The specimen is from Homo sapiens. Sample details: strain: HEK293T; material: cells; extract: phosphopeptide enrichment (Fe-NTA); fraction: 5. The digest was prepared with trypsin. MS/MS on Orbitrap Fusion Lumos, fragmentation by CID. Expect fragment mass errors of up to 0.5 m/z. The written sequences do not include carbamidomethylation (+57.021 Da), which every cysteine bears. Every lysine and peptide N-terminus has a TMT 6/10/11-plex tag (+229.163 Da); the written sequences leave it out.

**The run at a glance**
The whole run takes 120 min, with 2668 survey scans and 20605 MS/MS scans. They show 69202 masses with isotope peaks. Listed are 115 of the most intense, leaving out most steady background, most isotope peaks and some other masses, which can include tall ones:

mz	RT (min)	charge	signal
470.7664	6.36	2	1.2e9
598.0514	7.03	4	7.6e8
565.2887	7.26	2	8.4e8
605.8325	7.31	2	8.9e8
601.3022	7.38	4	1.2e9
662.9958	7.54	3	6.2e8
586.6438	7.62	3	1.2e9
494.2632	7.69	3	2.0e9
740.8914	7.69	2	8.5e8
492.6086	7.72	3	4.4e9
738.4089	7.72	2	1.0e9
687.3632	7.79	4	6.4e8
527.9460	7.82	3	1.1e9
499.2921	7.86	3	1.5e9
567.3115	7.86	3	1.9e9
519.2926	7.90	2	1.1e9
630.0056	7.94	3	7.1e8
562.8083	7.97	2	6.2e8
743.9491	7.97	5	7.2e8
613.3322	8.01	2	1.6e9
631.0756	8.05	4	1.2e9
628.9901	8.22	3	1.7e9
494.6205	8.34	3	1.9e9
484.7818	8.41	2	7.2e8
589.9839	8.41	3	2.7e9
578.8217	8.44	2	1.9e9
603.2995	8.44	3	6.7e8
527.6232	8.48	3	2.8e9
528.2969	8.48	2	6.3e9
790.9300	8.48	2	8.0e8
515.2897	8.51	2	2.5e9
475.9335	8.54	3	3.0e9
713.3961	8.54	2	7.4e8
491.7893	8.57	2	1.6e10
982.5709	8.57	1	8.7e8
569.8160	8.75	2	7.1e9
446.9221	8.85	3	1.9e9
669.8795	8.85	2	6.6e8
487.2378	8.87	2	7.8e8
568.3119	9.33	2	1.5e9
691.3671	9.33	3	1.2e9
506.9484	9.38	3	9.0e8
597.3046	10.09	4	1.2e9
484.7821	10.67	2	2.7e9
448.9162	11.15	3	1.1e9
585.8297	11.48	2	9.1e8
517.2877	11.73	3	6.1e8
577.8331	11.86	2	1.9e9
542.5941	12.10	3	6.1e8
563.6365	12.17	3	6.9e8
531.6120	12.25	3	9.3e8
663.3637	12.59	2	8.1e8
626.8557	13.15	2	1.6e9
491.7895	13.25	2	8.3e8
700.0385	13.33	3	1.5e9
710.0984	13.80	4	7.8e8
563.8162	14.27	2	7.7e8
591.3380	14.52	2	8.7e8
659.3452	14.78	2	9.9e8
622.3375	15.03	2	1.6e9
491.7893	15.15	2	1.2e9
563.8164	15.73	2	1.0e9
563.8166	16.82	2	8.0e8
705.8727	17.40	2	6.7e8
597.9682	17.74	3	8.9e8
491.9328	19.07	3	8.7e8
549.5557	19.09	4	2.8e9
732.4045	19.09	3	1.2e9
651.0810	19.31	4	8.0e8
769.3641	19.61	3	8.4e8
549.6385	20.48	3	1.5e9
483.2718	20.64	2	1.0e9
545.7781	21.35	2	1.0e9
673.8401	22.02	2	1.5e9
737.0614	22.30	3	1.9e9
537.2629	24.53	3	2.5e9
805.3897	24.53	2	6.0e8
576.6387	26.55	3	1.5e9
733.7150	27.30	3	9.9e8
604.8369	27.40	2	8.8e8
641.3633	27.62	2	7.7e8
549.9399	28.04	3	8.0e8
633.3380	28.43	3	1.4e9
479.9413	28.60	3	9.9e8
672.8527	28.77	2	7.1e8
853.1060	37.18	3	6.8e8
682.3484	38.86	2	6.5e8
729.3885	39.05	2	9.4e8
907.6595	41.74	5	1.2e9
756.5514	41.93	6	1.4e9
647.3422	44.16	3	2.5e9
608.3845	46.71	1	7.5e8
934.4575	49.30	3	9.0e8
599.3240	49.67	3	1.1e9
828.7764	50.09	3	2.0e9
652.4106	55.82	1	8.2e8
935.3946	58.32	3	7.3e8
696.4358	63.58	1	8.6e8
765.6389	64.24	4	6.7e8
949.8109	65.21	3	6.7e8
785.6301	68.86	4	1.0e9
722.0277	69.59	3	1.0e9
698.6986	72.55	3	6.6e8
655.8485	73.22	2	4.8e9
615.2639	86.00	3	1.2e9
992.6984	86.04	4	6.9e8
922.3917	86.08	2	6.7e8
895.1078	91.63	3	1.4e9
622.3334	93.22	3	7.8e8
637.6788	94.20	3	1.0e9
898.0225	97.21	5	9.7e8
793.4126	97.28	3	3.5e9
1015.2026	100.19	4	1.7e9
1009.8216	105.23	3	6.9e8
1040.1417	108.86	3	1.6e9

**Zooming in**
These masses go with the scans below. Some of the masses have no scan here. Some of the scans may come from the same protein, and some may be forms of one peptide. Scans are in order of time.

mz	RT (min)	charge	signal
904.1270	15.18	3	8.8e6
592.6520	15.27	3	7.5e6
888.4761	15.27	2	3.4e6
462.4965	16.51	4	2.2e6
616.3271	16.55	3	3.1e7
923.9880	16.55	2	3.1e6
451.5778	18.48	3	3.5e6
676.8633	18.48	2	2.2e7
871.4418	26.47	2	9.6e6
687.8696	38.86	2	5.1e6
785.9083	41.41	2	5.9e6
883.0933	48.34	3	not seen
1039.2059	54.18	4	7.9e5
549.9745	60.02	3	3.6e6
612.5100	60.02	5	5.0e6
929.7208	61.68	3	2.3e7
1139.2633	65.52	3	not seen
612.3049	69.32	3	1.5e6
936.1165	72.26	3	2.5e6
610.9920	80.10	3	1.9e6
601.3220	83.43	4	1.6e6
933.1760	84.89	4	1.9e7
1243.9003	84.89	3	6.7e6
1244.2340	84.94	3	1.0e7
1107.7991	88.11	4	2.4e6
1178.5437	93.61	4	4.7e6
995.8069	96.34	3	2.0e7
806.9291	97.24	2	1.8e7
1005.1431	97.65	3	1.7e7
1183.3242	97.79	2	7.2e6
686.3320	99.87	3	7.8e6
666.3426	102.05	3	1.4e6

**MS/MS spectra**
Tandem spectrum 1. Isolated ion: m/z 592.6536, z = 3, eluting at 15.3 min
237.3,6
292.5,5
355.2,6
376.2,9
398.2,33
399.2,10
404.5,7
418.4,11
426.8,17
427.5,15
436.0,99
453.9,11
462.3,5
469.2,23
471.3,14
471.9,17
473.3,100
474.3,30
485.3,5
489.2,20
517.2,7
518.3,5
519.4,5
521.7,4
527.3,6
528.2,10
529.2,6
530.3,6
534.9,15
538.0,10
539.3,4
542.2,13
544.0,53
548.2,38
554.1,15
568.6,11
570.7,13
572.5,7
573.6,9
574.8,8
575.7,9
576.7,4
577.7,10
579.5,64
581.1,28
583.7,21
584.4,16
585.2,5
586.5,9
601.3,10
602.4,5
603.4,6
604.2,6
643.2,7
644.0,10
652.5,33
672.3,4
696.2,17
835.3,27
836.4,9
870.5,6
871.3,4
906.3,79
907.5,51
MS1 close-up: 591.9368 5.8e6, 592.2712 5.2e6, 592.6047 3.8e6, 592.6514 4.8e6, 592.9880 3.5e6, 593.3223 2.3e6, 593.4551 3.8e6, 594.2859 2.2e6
Fragment ions: 376.2 (y1), 436.0 (y6(2+)), 453.9 (b6(2+)), 471.3 (y7(2+)), 473.3 (y2), 474.3 (y2 isotope), 539.3 (b9-H3PO4(2+)), 544.0 (b8-H2O(2+)), 579.5 (b9-H2O(2+)), 584.4 (y3-NH3), 585.2 (y3-NH3 isotope), 601.3 (y3), 603.4 (b10-H3PO4(2+)), 652.5 (b10(2+) or y10(2+)), 672.3 (y4), 835.3 (b5), 836.4 (b5 isotope), 870.5 (y6), 906.3 (b6), 907.5 (b6 isotope)
Ranking:
1. QNS[Phospho]PVAPTAQPK (prob. 0.99)

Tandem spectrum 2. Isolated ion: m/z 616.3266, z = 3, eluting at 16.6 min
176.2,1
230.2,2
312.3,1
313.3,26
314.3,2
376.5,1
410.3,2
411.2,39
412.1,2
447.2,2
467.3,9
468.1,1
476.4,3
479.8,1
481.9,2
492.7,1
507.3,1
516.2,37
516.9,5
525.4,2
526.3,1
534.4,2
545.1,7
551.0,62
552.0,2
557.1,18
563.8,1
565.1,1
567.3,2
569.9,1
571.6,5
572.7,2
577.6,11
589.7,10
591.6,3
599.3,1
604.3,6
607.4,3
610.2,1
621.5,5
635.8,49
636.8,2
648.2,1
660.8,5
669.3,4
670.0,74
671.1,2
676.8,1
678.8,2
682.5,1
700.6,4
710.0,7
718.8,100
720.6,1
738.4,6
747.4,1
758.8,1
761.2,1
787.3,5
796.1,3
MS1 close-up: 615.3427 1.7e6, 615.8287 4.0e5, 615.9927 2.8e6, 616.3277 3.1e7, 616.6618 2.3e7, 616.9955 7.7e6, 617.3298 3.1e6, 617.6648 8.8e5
Fragment ions: 410.3 (b2-H3PO4), 411.2 (b1), 412.1 (b1 isotope), 516.2 (b5-H3PO4(2+)), 534.4 (y3), 577.6 (a3), 670.0 (y9-H3PO4(2+) or y8(2+)), 718.8 (y9(2+) or y5)
Ranking:
1. T[Phospho]PPKS[Phospho]PSSAK (prob. 0.95)

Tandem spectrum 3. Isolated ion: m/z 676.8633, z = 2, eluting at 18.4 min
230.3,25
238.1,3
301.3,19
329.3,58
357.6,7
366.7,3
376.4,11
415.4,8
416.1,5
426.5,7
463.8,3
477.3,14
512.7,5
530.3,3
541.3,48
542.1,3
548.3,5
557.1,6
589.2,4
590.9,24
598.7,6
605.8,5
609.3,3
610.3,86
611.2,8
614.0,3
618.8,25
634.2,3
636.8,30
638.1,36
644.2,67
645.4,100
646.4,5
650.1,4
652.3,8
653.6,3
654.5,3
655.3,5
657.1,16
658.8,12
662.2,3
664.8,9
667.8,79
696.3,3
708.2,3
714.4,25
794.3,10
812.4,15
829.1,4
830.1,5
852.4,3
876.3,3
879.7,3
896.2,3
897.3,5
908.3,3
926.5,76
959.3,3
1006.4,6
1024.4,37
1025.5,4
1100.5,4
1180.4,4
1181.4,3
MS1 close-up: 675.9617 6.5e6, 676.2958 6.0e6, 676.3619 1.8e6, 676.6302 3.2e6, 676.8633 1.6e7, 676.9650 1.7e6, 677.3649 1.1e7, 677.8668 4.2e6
Fragment ions: 301.3 (a1), 329.3 (b1), 376.4 (y1), 415.4 (y6-H3PO4(2+)), 463.8 (y7-H3PO4(2+)), 477.3 (y2), 530.3 (y3-H2O), 541.3 (b3), 542.1 (b3 isotope), 548.3 (y3), 610.3 (b4-H3PO4), 611.2 (b4-H3PO4 isotope), 645.4 (y4), 646.4 (y4 isotope), 667.8 (parent-H2O(2+)), 708.2 (b4), 714.4 (y5-H3PO4), 794.3 (y5-H2O), 812.4 (y5), 876.3 (b6), 926.5 (y7-H3PO4), 1006.4 (y7-H2O), 1024.4 (y7), 1025.5 (y7 isotope)
Ranking:
1. VPDS[Phospho]PATK (prob. 0.99)

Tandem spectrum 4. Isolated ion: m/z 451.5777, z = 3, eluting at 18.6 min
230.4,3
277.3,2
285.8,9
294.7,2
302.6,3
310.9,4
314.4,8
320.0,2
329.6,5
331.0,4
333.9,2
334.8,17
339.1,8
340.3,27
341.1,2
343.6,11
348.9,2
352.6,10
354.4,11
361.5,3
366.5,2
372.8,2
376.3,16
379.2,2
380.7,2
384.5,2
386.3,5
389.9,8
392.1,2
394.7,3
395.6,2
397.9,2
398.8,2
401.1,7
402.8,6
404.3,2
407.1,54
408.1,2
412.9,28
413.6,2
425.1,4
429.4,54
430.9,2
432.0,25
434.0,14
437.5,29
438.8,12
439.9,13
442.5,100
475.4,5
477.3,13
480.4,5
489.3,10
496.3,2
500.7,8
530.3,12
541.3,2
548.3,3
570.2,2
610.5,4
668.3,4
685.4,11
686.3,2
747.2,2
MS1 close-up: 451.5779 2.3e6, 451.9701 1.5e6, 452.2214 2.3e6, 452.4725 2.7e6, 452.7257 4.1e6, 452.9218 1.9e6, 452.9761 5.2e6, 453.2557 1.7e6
Same neutral mass as scan 3, in a different charge state and at about the same time. Shared peaks include that scan's b3, y1, y2 and y3.
Fragment ions: 354.4 (b5-H3PO4(2+)), 376.3 (y1), 389.9 (b6-H3PO4(2+)), 407.1 (y5(2+)), 438.8 (b6(2+)), 477.3 (y2), 489.3 (b7(2+)), 530.3 (y3-H2O), 541.3 (b3), 548.3 (y3), 610.5 (b4-H3PO4)
Ranking:
1. VPDS[Phospho]PATK (prob. 0.90)

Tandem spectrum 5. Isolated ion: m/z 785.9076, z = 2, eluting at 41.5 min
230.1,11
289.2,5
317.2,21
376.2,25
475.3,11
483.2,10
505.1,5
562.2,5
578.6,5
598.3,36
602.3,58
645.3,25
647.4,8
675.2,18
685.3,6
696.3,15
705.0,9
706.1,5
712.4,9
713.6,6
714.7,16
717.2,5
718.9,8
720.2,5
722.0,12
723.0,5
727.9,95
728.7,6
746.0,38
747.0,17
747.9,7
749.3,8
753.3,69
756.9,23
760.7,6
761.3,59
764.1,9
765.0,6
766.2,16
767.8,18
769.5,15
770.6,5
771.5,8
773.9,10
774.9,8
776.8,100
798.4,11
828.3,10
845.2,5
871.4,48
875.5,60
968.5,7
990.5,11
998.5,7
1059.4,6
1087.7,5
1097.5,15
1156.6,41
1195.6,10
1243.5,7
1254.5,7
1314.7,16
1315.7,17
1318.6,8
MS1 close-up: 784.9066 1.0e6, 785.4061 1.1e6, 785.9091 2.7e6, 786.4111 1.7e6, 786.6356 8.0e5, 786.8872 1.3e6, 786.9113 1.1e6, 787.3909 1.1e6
Fragment ions: 289.2 (a1), 317.2 (b1), 376.2 (y1), 475.3 (y2), 483.2 (b3-H3PO4), 598.3 (b4-H3PO4), 645.3 (y4), 696.3 (b4), 776.8 (parent-H2O(2+)), 828.3 (b6-H3PO4), 875.5 (y6), 990.5 (y7), 998.5 (b8-H3PO4), 1059.4 (y8-H3PO4), 1097.5 (b9-H3PO4), 1156.6 (y9-H3PO4), 1195.6 (b9), 1254.5 (y9)
Ranking:
1. SPS[Phospho]DTEGLVK (prob. 0.90)
2. S[Phospho]PSDTEGLVK (prob. 0.05)

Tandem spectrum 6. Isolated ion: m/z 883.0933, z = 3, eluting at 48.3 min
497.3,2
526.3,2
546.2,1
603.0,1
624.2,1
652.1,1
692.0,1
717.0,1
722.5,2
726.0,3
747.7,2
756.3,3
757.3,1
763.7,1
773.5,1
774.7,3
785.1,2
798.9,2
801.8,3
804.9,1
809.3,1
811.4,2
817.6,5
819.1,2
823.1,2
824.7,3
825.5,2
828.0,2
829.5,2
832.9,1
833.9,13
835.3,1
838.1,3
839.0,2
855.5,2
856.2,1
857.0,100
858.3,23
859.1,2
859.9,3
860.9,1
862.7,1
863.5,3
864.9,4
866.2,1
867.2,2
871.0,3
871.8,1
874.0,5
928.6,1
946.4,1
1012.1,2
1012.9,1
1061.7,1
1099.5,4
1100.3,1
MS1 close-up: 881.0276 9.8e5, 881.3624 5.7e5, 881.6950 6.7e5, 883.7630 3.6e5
Fragment ions: 726.0 (b13-H3PO4(2+)), 756.3 (y8), 757.3 (y8 isotope), 855.5 (y9), 1099.5 (y11), 1100.3 (y11 isotope)
Ranking:
1. RAS[Phospho]PAPSDSSPGEPFVGGPVSSPR (prob. 0.70)
2. RASPAPS[Phospho]DSSPGEPFVGGPVSSPR (prob. 0.15)

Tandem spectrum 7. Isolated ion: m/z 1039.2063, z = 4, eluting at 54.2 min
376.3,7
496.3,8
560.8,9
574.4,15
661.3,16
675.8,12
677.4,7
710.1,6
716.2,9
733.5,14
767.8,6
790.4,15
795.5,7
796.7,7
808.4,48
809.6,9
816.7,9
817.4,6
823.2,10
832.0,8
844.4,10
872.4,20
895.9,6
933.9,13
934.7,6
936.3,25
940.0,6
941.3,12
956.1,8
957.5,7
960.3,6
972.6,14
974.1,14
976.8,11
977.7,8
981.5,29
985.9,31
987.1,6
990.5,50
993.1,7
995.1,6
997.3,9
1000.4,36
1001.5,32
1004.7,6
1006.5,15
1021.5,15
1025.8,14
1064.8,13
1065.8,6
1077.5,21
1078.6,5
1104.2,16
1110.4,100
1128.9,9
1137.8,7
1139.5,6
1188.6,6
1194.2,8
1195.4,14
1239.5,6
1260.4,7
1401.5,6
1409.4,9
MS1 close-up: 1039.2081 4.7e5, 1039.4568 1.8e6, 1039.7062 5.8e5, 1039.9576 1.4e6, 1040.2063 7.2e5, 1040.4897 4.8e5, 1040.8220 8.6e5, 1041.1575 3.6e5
Fragment ions: nothing assigned
Ranking: no confident match

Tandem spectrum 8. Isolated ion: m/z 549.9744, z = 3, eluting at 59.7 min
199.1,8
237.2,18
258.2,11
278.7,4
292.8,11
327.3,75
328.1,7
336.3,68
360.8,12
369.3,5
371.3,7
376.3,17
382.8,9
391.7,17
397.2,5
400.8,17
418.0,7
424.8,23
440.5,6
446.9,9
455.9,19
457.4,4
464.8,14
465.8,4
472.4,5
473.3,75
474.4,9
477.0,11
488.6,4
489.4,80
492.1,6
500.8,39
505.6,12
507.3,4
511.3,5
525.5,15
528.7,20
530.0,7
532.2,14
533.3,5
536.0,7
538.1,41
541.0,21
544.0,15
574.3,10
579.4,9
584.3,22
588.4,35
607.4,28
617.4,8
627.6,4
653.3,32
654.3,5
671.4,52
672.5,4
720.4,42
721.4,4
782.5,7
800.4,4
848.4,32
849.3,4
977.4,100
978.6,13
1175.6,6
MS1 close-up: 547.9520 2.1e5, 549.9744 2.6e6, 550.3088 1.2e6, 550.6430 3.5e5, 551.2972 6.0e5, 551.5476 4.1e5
Fragment ions: 237.2 (y2(2+)), 336.3 (y4(2+)), 360.8 (b4(2+)), 369.3 (a1), 376.3 (y1), 391.7 (y5-H2O(2+)), 397.2 (b1), 400.8 (y5(2+)), 424.8 (b5(2+)), 440.5 (b6-H3PO4(2+)), 455.9 (y6-H2O(2+)), 464.8 (y6(2+)), 473.3 (y2), 474.4 (y2 isotope), 489.4 (b6(2+)), 528.7 (b7-H2O(2+)), 538.1 (b7(2+)), 544.0 (parent-H2O(3+)), 574.3 (y3), 579.4 (b8-H2O(2+) or a3), 588.4 (b8(2+)), 607.4 (b3), 617.4 (y9-H2O(2+)), 671.4 (y4), 672.5 (y4 isotope), 720.4 (b4), 721.4 (b4 isotope), 782.5 (y5-H2O), 800.4 (y5), 848.4 (b5), 849.3 (b5 isotope), 977.4 (b6), 1175.6 (b8)
Ranking:
1. S[Phospho]PLLQEPTPK (prob. 0.99)

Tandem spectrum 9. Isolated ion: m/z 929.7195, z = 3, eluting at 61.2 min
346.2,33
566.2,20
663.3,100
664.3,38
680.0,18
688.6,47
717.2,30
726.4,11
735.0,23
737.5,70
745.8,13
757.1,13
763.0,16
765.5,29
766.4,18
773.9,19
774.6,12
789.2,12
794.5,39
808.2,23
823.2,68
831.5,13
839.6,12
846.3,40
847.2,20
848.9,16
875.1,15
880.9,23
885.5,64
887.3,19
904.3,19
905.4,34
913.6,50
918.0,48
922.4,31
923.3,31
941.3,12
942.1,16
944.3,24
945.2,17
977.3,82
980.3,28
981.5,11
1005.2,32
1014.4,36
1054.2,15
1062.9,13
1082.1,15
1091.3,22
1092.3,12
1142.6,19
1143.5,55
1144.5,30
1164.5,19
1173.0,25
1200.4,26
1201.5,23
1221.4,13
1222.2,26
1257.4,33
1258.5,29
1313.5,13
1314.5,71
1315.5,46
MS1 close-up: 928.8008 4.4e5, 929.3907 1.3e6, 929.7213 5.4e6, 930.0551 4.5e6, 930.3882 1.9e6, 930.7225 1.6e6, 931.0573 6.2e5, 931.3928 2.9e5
Fragment ions: 717.2 (b11-H3PO4(2+)), 726.4 (b4-NH3), 757.1 (y6 or b11-H2O(2+)), 1091.3 (y18(2+)), 1257.4 (y10), 1258.5 (y10 isotope)
Ranking:
1. RYGHDFSIGST[Phospho]VSFS[Phospho]CDSGYR (prob. 0.15)
2. RYGHDFSIGS[Phospho]TVSFS[Phospho]CDSGYR (prob. 0.05)
3. RYGHDFSIGST[Phospho]VSFSCDS[Phospho]GYR (prob. 0.05)

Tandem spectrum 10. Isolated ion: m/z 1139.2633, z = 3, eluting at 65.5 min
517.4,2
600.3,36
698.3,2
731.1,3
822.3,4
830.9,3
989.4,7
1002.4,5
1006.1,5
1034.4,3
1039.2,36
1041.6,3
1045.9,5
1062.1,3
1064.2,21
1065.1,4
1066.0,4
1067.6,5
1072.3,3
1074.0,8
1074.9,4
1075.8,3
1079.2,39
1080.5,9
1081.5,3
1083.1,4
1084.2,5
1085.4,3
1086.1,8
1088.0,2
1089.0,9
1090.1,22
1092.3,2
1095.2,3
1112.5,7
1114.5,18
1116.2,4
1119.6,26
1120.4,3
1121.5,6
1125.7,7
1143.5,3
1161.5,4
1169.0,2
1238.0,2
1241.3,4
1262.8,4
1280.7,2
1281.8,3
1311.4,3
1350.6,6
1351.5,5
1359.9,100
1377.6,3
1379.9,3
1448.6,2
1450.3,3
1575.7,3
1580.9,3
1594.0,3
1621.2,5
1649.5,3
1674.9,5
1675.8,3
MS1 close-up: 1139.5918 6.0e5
Fragment ions: 517.4 (b3), 600.3 (b4-H3PO4), 698.3 (b4), 1039.2 (y26(3+)), 1125.7 (y10-H2O), 1143.5 (y10), 1280.7 (y11), 1311.4 (y22(2+)), 1359.9 (y23(2+)), 1377.6 (y12), 1448.6 (y13), 1450.3 (y24(2+)), 1674.9 (y15), 1675.8 (y15 isotope)
Ranking:
1. ASET[Phospho]PPPVAQPKPEAPHPGLETTLQER (prob. 0.95)

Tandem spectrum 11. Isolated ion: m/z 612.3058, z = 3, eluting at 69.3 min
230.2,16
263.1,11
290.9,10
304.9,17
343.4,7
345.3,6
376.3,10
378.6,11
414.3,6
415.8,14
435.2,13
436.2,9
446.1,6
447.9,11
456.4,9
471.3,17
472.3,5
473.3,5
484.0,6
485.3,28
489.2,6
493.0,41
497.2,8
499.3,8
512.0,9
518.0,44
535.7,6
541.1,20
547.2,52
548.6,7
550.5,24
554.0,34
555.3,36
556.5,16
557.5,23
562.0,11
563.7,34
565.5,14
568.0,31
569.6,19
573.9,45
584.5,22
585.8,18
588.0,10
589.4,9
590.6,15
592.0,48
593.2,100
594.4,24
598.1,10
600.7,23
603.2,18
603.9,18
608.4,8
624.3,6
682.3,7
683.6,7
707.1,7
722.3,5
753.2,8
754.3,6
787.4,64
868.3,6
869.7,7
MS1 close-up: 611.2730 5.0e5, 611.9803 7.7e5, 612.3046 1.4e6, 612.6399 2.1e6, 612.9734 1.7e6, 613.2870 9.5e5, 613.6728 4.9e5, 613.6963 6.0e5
Fragment ions: 304.9 (b4(2+)), 343.4 (b1), 345.3 (y3), 414.3 (b2), 435.2 (b6(2+) or y8-H3PO4(2+)), 471.3 (b3), 472.3 (b3 isotope), 493.0 (b7(2+)), 541.1 (y9(2+)), 555.3 (y5), 556.5 (y5 isotope), 557.5 (b8(2+)), 565.5 (y10-H3PO4(2+)), 592.0 (b9-H3PO4(2+)), 608.4 (b4), 624.3 (y6-H3PO4), 722.3 (y6), 868.3 (y8-H3PO4), 869.7 (b6)
Ranking:
1. IAGHFNDES[Phospho]PLGLR (prob. 0.99)

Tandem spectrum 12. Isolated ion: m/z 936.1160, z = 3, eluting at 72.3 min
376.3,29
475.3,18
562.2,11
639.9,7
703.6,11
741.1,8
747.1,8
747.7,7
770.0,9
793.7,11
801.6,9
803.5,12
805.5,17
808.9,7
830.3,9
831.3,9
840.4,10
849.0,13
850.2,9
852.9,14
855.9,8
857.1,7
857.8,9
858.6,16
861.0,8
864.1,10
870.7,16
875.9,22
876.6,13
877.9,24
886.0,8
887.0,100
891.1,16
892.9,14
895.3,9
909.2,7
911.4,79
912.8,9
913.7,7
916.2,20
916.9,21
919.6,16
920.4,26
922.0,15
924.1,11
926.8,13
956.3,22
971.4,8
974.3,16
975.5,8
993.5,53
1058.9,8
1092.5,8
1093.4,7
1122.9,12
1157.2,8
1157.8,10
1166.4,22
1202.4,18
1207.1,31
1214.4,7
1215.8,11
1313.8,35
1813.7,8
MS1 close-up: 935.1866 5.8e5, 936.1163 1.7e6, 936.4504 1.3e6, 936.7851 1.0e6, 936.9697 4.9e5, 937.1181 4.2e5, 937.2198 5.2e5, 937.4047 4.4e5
Fragment ions: 376.3 (y1), 475.3 (y2), 639.9 (y10(2+)), 747.7 (y12(2+)), 793.7 (b13(2+)), 805.5 (y5), 808.9 (b14-H3PO4(2+)), 830.3 (b5), 849.0 (b14-H2O(2+)), 858.6 (b15-H3PO4(2+)), 887.0 (b16-H3PO4(2+)), 916.9 (y15(2+)), 919.6 (y6-NH3), 974.3 (b7), 993.5 (y7), 1058.9 (b18(2+)), 1092.5 (y8), 1093.4 (y8 isotope), 1122.9 (b19(2+)), 1166.4 (b20(2+)), 1207.1 (b21-H2O(2+)), 1313.8 (b10), 1813.7 (b15)
Ranking:
1. QAS[Phospho]FSGSPEISQGEVGMDQSVK (prob. 0.45)
2. QASFS[Phospho]GSPEISQGEVGMDQSVK (prob. 0.35)
3. QASFSGS[Phospho]PEISQGEVGMDQSVK (prob. 0.20)

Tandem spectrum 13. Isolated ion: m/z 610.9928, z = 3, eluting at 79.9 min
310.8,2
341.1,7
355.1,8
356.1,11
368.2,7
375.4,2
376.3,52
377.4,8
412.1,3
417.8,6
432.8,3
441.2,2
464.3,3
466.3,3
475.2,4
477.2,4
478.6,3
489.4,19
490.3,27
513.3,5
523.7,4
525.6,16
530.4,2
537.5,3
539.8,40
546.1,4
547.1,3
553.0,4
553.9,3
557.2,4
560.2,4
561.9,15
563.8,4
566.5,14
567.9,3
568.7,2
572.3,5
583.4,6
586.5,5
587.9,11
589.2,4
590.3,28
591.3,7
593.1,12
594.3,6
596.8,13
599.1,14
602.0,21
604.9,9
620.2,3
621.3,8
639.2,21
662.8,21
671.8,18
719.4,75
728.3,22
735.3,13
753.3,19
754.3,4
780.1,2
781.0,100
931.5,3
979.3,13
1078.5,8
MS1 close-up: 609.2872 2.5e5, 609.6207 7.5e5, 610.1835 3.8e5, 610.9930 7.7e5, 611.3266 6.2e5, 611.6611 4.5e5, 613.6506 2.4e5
Fragment ions: 376.3 (y1), 377.4 (y1 isotope), 441.2 (b6-H3PO4(2+)), 489.4 (y2), 490.3 (b6(2+)), 539.8 (b7(2+)), 587.9 (y8-H2O(2+)), 590.3 (y3), 591.3 (y3 isotope), 596.8 (y8(2+)), 621.3 (b8(2+)), 639.2 (b3), 662.8 (b9-H2O(2+)), 671.8 (b9(2+)), 719.4 (b10-H2O(2+)), 728.3 (b10(2+)), 735.3 (y4-H2O), 753.3 (y4), 754.3 (y4 isotope), 979.3 (b6), 1078.5 (b7)
Ranking:
1. S[Phospho]ELPQDVYTIK (prob. 0.99)

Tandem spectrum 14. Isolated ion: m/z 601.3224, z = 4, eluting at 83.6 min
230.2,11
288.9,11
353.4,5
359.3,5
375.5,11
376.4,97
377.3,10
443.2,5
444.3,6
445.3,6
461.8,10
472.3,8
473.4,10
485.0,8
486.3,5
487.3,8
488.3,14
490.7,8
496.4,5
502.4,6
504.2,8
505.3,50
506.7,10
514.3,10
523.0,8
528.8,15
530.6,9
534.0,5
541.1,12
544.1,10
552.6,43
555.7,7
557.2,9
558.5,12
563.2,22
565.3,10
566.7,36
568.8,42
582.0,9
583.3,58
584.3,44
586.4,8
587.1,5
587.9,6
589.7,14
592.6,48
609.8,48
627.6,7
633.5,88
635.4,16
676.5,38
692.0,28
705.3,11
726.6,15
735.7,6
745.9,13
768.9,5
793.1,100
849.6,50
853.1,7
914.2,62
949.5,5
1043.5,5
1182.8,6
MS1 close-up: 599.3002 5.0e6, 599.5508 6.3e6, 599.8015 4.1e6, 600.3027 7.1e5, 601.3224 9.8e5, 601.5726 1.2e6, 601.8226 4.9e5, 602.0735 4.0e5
Fragment ions: 288.9 (y3(2+)), 353.4 (y4(2+)), 376.4 (y1), 377.3 (y1 isotope), 472.3 (b5-H3PO4(2+)), 487.3 (y2-H2O), 488.3 (y2-NH3), 505.3 (y2), 528.8 (b6-H3PO4(2+)), 558.5 (y8-H2O(2+) or y3-H2O), 586.4 (b7-H3PO4(2+)), 635.4 (b7(2+)), 692.0 (b8(2+)), 705.3 (y4), 726.6 (b9-H2O(2+)), 735.7 (b9(2+)), 793.1 (b10(2+)), 849.6 (b11(2+)), 914.2 (b12(2+)), 949.5 (b13(2+))
Ranking:
1. EKGS[Phospho]TLDLSDLEAEK (prob. 0.55)
2. EKGST[Phospho]LDLSDLEAEK (prob. 0.45)

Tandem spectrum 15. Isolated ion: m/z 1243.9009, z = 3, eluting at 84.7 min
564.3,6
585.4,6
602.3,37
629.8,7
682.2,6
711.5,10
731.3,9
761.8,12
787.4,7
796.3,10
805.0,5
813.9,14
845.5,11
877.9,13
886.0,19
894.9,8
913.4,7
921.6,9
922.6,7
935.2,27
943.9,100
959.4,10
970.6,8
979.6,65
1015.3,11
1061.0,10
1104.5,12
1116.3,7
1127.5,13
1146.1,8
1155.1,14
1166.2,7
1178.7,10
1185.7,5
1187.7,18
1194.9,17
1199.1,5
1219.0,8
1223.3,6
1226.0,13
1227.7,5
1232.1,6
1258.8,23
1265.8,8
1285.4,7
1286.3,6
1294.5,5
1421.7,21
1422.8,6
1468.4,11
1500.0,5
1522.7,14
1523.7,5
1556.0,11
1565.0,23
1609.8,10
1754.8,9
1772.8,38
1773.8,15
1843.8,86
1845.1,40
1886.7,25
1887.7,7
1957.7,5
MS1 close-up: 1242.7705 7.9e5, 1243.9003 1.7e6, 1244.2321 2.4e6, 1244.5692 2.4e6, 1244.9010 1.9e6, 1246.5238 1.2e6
Fragment ions: 564.3 (y8(2+)), 585.4 (y3-NH3), 602.3 (y3), 629.8 (b10(2+)), 682.2 (b4), 711.5 (b11(2+)), 731.3 (y4), 761.8 (b12(2+)), 813.9 (y13(2+)), 845.5 (y5), 894.9 (y15-H3PO4(2+)), 913.4 (b15-H2O(2+)), 943.9 (y15(2+)), 959.4 (y6), 979.6 (y16(2+)), 1015.3 (b7), 1061.0 (y17(2+)), 1104.5 (y18(2+)), 1116.3 (b8), 1127.5 (y8), 1146.1 (y19-H2O(2+)), 1155.1 (y19(2+)), 1166.2 (b20-H2O(2+)), 1187.7 (b9 or y20-H3PO4(2+)), 1219.0 (b21(2+)), 1223.3 (y21-H3PO4(2+)), 1227.7 (y20-H2O(2+)), 1258.8 (b10 or y22-H3PO4(2+)), 1294.5 (y9), 1421.7 (b11), 1422.8 (b11 isotope), 1468.4 (y25(2+) or y11), 1500.0 (b26(2+)), 1522.7 (b12), 1523.7 (b12 isotope), 1565.0 (b27(2+)), 1609.8 (b13), 1754.8 (b14-H2O), 1772.8 (b14), 1773.8 (b14 isotope), 1843.8 (b15), 1886.7 (y15), 1887.7 (y15 isotope), 1957.7 (y16)
Ranking:
1. SSYDLGYTAAYTSYAPYGTSSS[Phospho]PANNEPEK (prob. 0.85)
2. SSYDLGYTAAYTSYAPYGTS[Phospho]SSPANNEPEK (prob. 0.05)

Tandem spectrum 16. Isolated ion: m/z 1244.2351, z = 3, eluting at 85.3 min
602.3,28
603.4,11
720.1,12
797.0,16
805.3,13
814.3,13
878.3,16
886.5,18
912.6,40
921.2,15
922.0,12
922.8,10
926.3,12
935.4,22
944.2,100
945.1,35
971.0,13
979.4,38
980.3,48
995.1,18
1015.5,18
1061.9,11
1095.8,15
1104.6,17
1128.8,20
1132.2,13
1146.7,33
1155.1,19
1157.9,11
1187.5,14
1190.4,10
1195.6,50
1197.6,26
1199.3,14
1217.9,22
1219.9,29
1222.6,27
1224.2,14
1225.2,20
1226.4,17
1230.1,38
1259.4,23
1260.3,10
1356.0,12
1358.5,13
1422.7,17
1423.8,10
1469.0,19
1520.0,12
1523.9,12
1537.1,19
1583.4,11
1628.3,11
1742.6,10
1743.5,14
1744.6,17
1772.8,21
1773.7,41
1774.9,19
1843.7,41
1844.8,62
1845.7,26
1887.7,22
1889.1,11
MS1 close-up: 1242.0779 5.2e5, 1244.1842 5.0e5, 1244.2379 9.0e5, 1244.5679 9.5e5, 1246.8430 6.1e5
Fragment ions: 602.3 (y3), 603.4 (y3 isotope), 944.2 (y15(2+)), 979.4 (y16(2+)), 1015.5 (b7), 1104.6 (y18(2+)), 1155.1 (y19(2+)), 1187.5 (b9), 1358.5 (y23(2+)), 1772.8 (b14), 1843.7 (b15)
Ranking:
1. SSYDLGYTAAYTSYAPYGTSSS[Phospho]PANNEPEK selected as M+1 (prob. 0.35)
2. SSYDLGYTAAYTSYAPYGTSSS[Phospho]PANN[Deamidated]EPEK (prob. 0.15)
3. SSYDLGYTAAYTSYAPYGTSSS[Phospho]PAN[Deamidated]NEPEK (prob. 0.10)

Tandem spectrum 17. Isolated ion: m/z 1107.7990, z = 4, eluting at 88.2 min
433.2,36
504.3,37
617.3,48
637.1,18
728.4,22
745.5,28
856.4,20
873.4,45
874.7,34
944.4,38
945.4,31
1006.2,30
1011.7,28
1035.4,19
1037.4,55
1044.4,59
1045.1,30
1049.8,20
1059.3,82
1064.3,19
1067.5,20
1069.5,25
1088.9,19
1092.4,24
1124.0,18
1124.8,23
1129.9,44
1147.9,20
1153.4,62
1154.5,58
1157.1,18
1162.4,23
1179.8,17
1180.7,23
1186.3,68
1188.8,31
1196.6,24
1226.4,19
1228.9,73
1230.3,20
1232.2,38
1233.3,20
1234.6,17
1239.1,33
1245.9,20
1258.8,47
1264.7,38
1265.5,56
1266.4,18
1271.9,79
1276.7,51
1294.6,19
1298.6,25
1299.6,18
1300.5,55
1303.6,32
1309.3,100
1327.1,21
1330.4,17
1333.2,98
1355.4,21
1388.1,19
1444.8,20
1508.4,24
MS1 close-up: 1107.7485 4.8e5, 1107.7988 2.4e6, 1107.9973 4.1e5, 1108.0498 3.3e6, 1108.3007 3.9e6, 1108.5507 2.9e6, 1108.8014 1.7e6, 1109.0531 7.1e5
Fragment ions: 433.2 (y2), 504.3 (y3), 617.3 (y4), 728.4 (y5-NH3 or b11-H3PO4(2+)), 745.5 (y5), 856.4 (b6-H3PO4 or y6-NH3), 873.4 (y6), 944.4 (y7), 1044.4 (b25(3+)), 1162.4 (b29(3+)), 1188.8 (b19-H3PO4(2+)), 1196.6 (b8), 1294.6 (b20(2+)), 1298.6 (y11), 1299.6 (y11 isotope), 1508.4 (b24(2+))
Ranking:
1. VLEES[Phospho]SIENQDVSQERPHSNGELQDSGPLAQQLAGK (prob. 0.35)
2. VLEESS[Phospho]IENQDVSQERPHSNGELQDSGPLAQQLAGK (prob. 0.20)
3. VLEESSIENQDVS[Phospho]QERPHSNGELQDSGPLAQQLAGK (prob. 0.15)
4. VLEESSIENQDVSQERPHS[Phospho]NGELQDSGPLAQQLAGK (prob. 0.15)

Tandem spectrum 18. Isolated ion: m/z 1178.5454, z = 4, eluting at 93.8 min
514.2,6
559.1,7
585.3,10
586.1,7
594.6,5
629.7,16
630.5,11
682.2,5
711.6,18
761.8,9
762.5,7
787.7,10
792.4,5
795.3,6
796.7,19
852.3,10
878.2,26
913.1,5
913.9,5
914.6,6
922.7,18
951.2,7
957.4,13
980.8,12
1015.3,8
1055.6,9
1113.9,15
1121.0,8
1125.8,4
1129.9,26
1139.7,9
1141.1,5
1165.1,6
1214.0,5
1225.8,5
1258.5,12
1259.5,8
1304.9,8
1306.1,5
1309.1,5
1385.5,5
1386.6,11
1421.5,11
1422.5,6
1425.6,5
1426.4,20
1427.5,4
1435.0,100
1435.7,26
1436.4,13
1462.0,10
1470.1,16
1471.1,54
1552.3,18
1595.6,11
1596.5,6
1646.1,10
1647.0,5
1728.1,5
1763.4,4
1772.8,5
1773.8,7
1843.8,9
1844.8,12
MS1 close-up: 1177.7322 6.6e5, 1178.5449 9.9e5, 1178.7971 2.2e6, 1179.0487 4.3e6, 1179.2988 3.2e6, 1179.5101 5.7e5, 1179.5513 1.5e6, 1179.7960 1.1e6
Fragment ions: 514.2 (y4), 682.2 (b4), 711.6 (b11(2+)), 792.4 (y11(2+)), 795.3 (b5), 852.3 (b6), 913.9 (y13(2+)), 922.7 (b15(2+)), 980.8 (y24(3+)), 1015.3 (b7), 1225.8 (y19(2+)), 1258.5 (b10), 1259.5 (b10 isotope), 1304.9 (y21(2+)), 1386.6 (y22(2+) or b24(2+)), 1421.5 (b11 or y24-H3PO4(2+)), 1435.0 (y23(2+)), 1470.1 (y24(2+)), 1595.6 (y26(2+)), 1646.1 (y27(2+)), 1772.8 (b14), 1843.8 (b15), 1844.8 (b15 isotope)
Ranking:
1. SSYDLGYTAAYTSYAPYGTSSS[Phospho]PANNEPEKEDLEPEIR (prob. 0.45)
2. SSYDLGYTAAYTSYAPY[Phospho]GTSSSPANNEPEKEDLEPEIR (prob. 0.20)
3. SSYDLGYTAAYTSYAPYGTSS[Phospho]SPANNEPEKEDLEPEIR (prob. 0.10)
4. SSYDLGYTAAYTSYAPYGTS[Phospho]SSPANNEPEKEDLEPEIR (prob. 0.10)

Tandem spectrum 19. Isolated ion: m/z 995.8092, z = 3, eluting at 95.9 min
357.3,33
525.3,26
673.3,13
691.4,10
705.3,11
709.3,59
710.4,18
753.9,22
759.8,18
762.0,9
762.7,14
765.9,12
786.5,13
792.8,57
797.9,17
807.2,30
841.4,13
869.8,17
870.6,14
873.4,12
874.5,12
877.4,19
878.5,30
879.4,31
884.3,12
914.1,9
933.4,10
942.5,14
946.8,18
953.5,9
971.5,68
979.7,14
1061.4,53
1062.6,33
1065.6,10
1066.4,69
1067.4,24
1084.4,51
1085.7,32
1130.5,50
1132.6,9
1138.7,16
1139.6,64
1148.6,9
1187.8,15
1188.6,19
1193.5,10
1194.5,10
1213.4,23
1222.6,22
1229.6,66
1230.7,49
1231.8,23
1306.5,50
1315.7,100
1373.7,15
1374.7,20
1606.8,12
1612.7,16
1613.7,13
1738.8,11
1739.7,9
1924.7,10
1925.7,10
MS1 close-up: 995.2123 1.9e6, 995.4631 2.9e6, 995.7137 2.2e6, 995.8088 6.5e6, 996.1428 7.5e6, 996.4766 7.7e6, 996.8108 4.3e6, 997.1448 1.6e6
Fragment ions: 357.3 (y4), 525.3 (y6), 691.4 (y8-H2O), 709.3 (y8), 710.4 (y8 isotope), 786.5 (b14-H3PO4(2+) or b6-H3PO4), 869.8 (b15-H2O(2+)), 873.4 (b7-H3PO4), 877.4 (y10), 878.5 (b16-H3PO4(2+)), 884.3 (b6), 914.1 (b17-H3PO4(2+)), 971.5 (b7), 1061.4 (y12), 1062.6 (y12 isotope), 1066.4 (b8-H2O), 1067.4 (b8-H2O isotope), 1084.4 (b8), 1132.6 (y13), 1138.7 (b22-H3PO4(2+)), 1187.8 (b22(2+)), 1229.6 (y14), 1230.7 (y14 isotope), 1373.7 (y16), 1612.7 (b13), 1613.7 (b13 isotope), 1738.8 (b15-H2O), 1739.7 (b15-H2O isotope), 1924.7 (b17), 1925.7 (b17 isotope)
Ranking:
1. STS[Phospho]PSDSLPCSLAGSPAPSPAPSPAPAGL (prob. 0.55)
2. S[Phospho]TSPSDSLPCSLAGSPAPSPAPSPAPAGL (prob. 0.15)
3. STSPS[Phospho]DSLPCSLAGSPAPSPAPSPAPAGL (prob. 0.10)
4. ST[Phospho]SPSDSLPCSLAGSPAPSPAPSPAPAGL (prob. 0.05)

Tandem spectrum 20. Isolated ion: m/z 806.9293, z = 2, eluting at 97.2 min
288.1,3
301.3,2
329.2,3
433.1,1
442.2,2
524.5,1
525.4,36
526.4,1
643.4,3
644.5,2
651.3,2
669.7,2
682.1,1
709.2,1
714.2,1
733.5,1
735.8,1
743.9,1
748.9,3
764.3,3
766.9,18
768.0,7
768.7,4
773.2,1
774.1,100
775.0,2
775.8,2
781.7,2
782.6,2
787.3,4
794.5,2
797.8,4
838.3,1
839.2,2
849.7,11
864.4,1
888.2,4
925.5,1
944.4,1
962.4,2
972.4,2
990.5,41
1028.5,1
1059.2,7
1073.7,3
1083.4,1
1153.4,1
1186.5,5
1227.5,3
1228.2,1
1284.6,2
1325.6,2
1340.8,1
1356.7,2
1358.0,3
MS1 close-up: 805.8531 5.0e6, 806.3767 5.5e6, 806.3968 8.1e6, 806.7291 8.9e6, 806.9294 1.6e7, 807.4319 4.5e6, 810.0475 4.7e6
Fragment ions: 288.1 (y2), 329.2 (b1), 525.4 (b3-H3PO4), 526.4 (b3-H3PO4 isotope), 764.3 (y6), 797.8 (parent-H2O(2+)), 864.4 (b6-H3PO4), 962.4 (b6), 990.5 (y8), 1073.7 (y9-H3PO4), 1186.5 (y10-H3PO4), 1227.5 (b9-H3PO4), 1325.6 (b9), 1340.8 (b10-H3PO4)
Ranking:
1. VLT[Phospho]PELYAELR (prob. 0.99)

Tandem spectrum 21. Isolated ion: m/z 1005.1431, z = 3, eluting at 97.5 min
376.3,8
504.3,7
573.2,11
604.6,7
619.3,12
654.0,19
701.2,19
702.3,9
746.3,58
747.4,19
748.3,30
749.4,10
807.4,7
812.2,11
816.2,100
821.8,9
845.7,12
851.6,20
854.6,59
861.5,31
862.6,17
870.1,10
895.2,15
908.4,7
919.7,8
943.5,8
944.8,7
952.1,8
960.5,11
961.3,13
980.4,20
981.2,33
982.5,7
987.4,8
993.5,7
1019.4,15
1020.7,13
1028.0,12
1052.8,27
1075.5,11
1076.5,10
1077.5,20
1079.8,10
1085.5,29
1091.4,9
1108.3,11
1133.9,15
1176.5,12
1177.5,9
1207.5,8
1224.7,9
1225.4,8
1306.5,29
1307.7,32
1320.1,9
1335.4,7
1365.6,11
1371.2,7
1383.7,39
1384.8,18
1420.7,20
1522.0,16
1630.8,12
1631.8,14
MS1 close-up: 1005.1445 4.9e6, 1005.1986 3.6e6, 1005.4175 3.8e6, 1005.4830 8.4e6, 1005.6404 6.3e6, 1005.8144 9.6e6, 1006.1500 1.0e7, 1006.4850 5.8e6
Fragment ions: 654.0 (y11(2+)), 816.2 (y14(2+)), 845.7 (b14-H2O(2+)), 851.6 (y15(2+) or b5), 854.6 (b14(2+)), 895.2 (y16(2+)), 908.4 (y7), 982.5 (b6), 1019.4 (y8-H2O), 1108.3 (y9 or b8-H2O), 1207.5 (b9-H2O), 1224.7 (b21(2+)), 1225.4 (b9), 1306.5 (y11), 1365.6 (b11-H2O), 1383.7 (b11), 1384.8 (b11 isotope), 1630.8 (y14), 1631.8 (y14 isotope)
Ranking:
1. YPS[Phospho]PPMGSVSAPNLPTAEDNLEYVR (prob. 0.75)
2. Y[Phospho]PSPPMGSVSAPNLPTAEDNLEYVR (prob. 0.10)

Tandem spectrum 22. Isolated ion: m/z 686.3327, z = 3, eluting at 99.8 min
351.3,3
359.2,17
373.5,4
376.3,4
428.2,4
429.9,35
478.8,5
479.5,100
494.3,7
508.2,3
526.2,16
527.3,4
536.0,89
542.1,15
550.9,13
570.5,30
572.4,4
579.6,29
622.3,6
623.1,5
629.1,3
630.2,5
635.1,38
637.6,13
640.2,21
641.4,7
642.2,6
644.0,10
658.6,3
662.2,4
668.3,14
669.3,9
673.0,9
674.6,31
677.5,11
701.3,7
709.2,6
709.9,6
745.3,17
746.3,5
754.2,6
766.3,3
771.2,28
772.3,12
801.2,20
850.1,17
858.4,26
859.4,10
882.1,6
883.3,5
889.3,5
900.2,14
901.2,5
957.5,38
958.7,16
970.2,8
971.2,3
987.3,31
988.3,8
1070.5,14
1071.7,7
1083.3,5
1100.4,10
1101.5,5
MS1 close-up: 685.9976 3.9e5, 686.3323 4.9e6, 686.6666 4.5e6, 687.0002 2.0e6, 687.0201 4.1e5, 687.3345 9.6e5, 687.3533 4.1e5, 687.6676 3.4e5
Fragment ions: 359.2 (y3), 428.2 (y4-H3PO4), 429.9 (b6(2+)), 479.5 (b7(2+)), 494.3 (y8(2+)), 526.2 (y4), 527.3 (y4 isotope), 536.0 (b8(2+)), 550.9 (y9(2+)), 570.5 (b9-H2O(2+)), 579.6 (b9(2+)), 635.1 (b10-H2O(2+)), 640.2 (y5), 641.4 (y5 isotope), 644.0 (b10(2+)), 745.3 (b5), 746.3 (b5 isotope), 754.2 (y6-NH3), 771.2 (y6), 772.3 (y6 isotope), 801.2 (b13-H3PO4(2+)), 850.1 (b13(2+)), 858.4 (b6), 859.4 (b6 isotope), 900.2 (y7), 901.2 (y7 isotope), 957.5 (b7), 987.3 (y8), 988.3 (y8 isotope), 1070.5 (b8), 1071.7 (b8 isotope), 1100.4 (y9)
Ranking:
1. SGLEELVLSEMNS[Phospho]PSR (prob. 0.98)

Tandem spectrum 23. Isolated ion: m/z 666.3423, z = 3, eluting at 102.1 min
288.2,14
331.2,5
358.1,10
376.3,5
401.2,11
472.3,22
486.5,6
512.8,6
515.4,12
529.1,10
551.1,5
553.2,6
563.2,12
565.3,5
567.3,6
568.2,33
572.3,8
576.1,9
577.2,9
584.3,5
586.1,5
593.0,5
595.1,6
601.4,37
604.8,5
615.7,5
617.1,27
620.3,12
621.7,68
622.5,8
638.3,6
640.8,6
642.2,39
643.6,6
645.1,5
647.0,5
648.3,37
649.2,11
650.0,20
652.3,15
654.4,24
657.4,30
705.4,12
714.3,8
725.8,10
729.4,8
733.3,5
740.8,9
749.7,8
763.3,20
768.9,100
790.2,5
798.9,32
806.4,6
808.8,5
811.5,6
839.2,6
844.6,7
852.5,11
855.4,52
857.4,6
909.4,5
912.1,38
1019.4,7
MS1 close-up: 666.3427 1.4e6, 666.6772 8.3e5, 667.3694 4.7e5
Fragment ions: 288.2 (y2), 331.2 (a1), 401.2 (y3), 472.3 (y4), 515.4 (b8(2+)), 584.3 (y5-NH3), 601.4 (y5), 642.2 (b10(2+)), 650.0 (b11-H3PO4(2+)), 729.4 (b5), 763.3 (b12(2+)), 798.9 (b13(2+)), 806.4 (b14-H3PO4(2+)), 855.4 (b14(2+)), 912.1 (b15(2+))
Ranking:
1. EGLISQDGSS[Phospho]LEALLR (prob. 0.55)
2. EGLISQDGS[Phospho]SLEALLR (prob. 0.45)

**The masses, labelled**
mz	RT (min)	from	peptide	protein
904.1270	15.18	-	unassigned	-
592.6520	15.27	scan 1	QNS[Phospho]PVAPTAQPK	CC2D1A
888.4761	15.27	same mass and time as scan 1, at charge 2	QNS[Phospho]PVAPTAQPK	CC2D1A
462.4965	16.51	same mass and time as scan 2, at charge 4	T[Phospho]PPKS[Phospho]PSSAK	MAPT
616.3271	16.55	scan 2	T[Phospho]PPKS[Phospho]PSSAK	MAPT
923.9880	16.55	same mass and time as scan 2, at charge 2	T[Phospho]PPKS[Phospho]PSSAK	MAPT
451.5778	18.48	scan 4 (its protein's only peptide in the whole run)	VPDS[Phospho]PATK	REV3L (rests on one peptide)
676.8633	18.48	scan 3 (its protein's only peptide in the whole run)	VPDS[Phospho]PATK	REV3L (rests on one peptide)
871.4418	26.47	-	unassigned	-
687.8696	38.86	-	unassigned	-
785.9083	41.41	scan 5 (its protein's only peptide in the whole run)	SPS[Phospho]DTEGLVK (site uncertain)	MPZL1 (rests on one peptide)
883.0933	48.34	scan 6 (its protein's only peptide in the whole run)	RAS[Phospho]PAPSDSSPGEPFVGGPVSSPR (site uncertain)	PHLPP1 (rests on one peptide)
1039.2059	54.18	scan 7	unassigned	-
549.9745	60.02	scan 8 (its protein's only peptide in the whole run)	S[Phospho]PLLQEPTPK	ZNF174 (rests on one peptide)
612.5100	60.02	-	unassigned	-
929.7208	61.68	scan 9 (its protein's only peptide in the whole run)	RYGHDFSIGST[Phospho]VSFS[Phospho]CDSGYR (only a guess)	CSMD3, if the peptide is right (rests on one peptide)
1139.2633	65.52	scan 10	ASET[Phospho]PPPVAQPKPEAPHPGLETTLQER	CC2D1A
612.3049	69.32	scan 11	IAGHFNDES[Phospho]PLGLR	ARHGEF2
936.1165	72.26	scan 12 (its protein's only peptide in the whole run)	QAS[Phospho]FSGSPEISQGEVGMDQSVK (site uncertain)	HIVEP2 (rests on one peptide)
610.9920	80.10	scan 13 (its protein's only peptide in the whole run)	S[Phospho]ELPQDVYTIK	PPP2R5D (rests on one peptide)
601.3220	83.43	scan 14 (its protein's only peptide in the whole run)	EKGS[Phospho]TLDLSDLEAEK (site uncertain)	SCD (rests on one peptide)
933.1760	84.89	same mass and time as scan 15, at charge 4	SSYDLGYTAAYTSYAPYGTSSS[Phospho]PANNEPEK (site uncertain)	DLX2
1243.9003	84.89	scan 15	SSYDLGYTAAYTSYAPYGTSSS[Phospho]PANNEPEK (site uncertain)	DLX2
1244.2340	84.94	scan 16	SSYDLGYTAAYTSYAPYGTSSS[Phospho]PANNEPEK selected as M+1 (only a guess)	DLX2, if the peptide is right
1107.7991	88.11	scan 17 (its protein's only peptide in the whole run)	VLEES[Phospho]SIENQDVSQERPHSNGELQDSGPLAQQLAGK (site uncertain)	BLTP3A (rests on one peptide)
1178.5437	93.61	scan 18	SSYDLGYTAAYTSYAPYGTSSS[Phospho]PANNEPEKEDLEPEIR (site uncertain)	DLX2
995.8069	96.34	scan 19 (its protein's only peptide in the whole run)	STS[Phospho]PSDSLPCSLAGSPAPSPAPSPAPAGL (site uncertain)	KLF16 (rests on one peptide)
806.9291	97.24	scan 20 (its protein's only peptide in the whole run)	VLT[Phospho]PELYAELR	CKB (rests on one peptide)
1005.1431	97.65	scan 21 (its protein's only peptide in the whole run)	YPS[Phospho]PPMGSVSAPNLPTAEDNLEYVR (site uncertain)	CRKL (rests on one peptide)
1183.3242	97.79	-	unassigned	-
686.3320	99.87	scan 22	SGLEELVLSEMNS[Phospho]PSR	GRIPAP1
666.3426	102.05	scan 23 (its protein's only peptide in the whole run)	EGLISQDGSS[Phospho]LEALLR (site uncertain)	DPF2 (rests on one peptide)

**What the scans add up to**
- Scans 1 and 10: 2 peptides of Coiled-coil and C2 domain-containing protein 1A (CC2D1A, Q6P1N0). These scans cover residues 117-143 and 453-464 of its 951 residues.
- Scans 15 and 18: 2 peptides of Homeobox protein DLX-2 (DLX2, Q07687). These scans cover residues 106-143 of its 328 residues. Scan 16 may belong here too.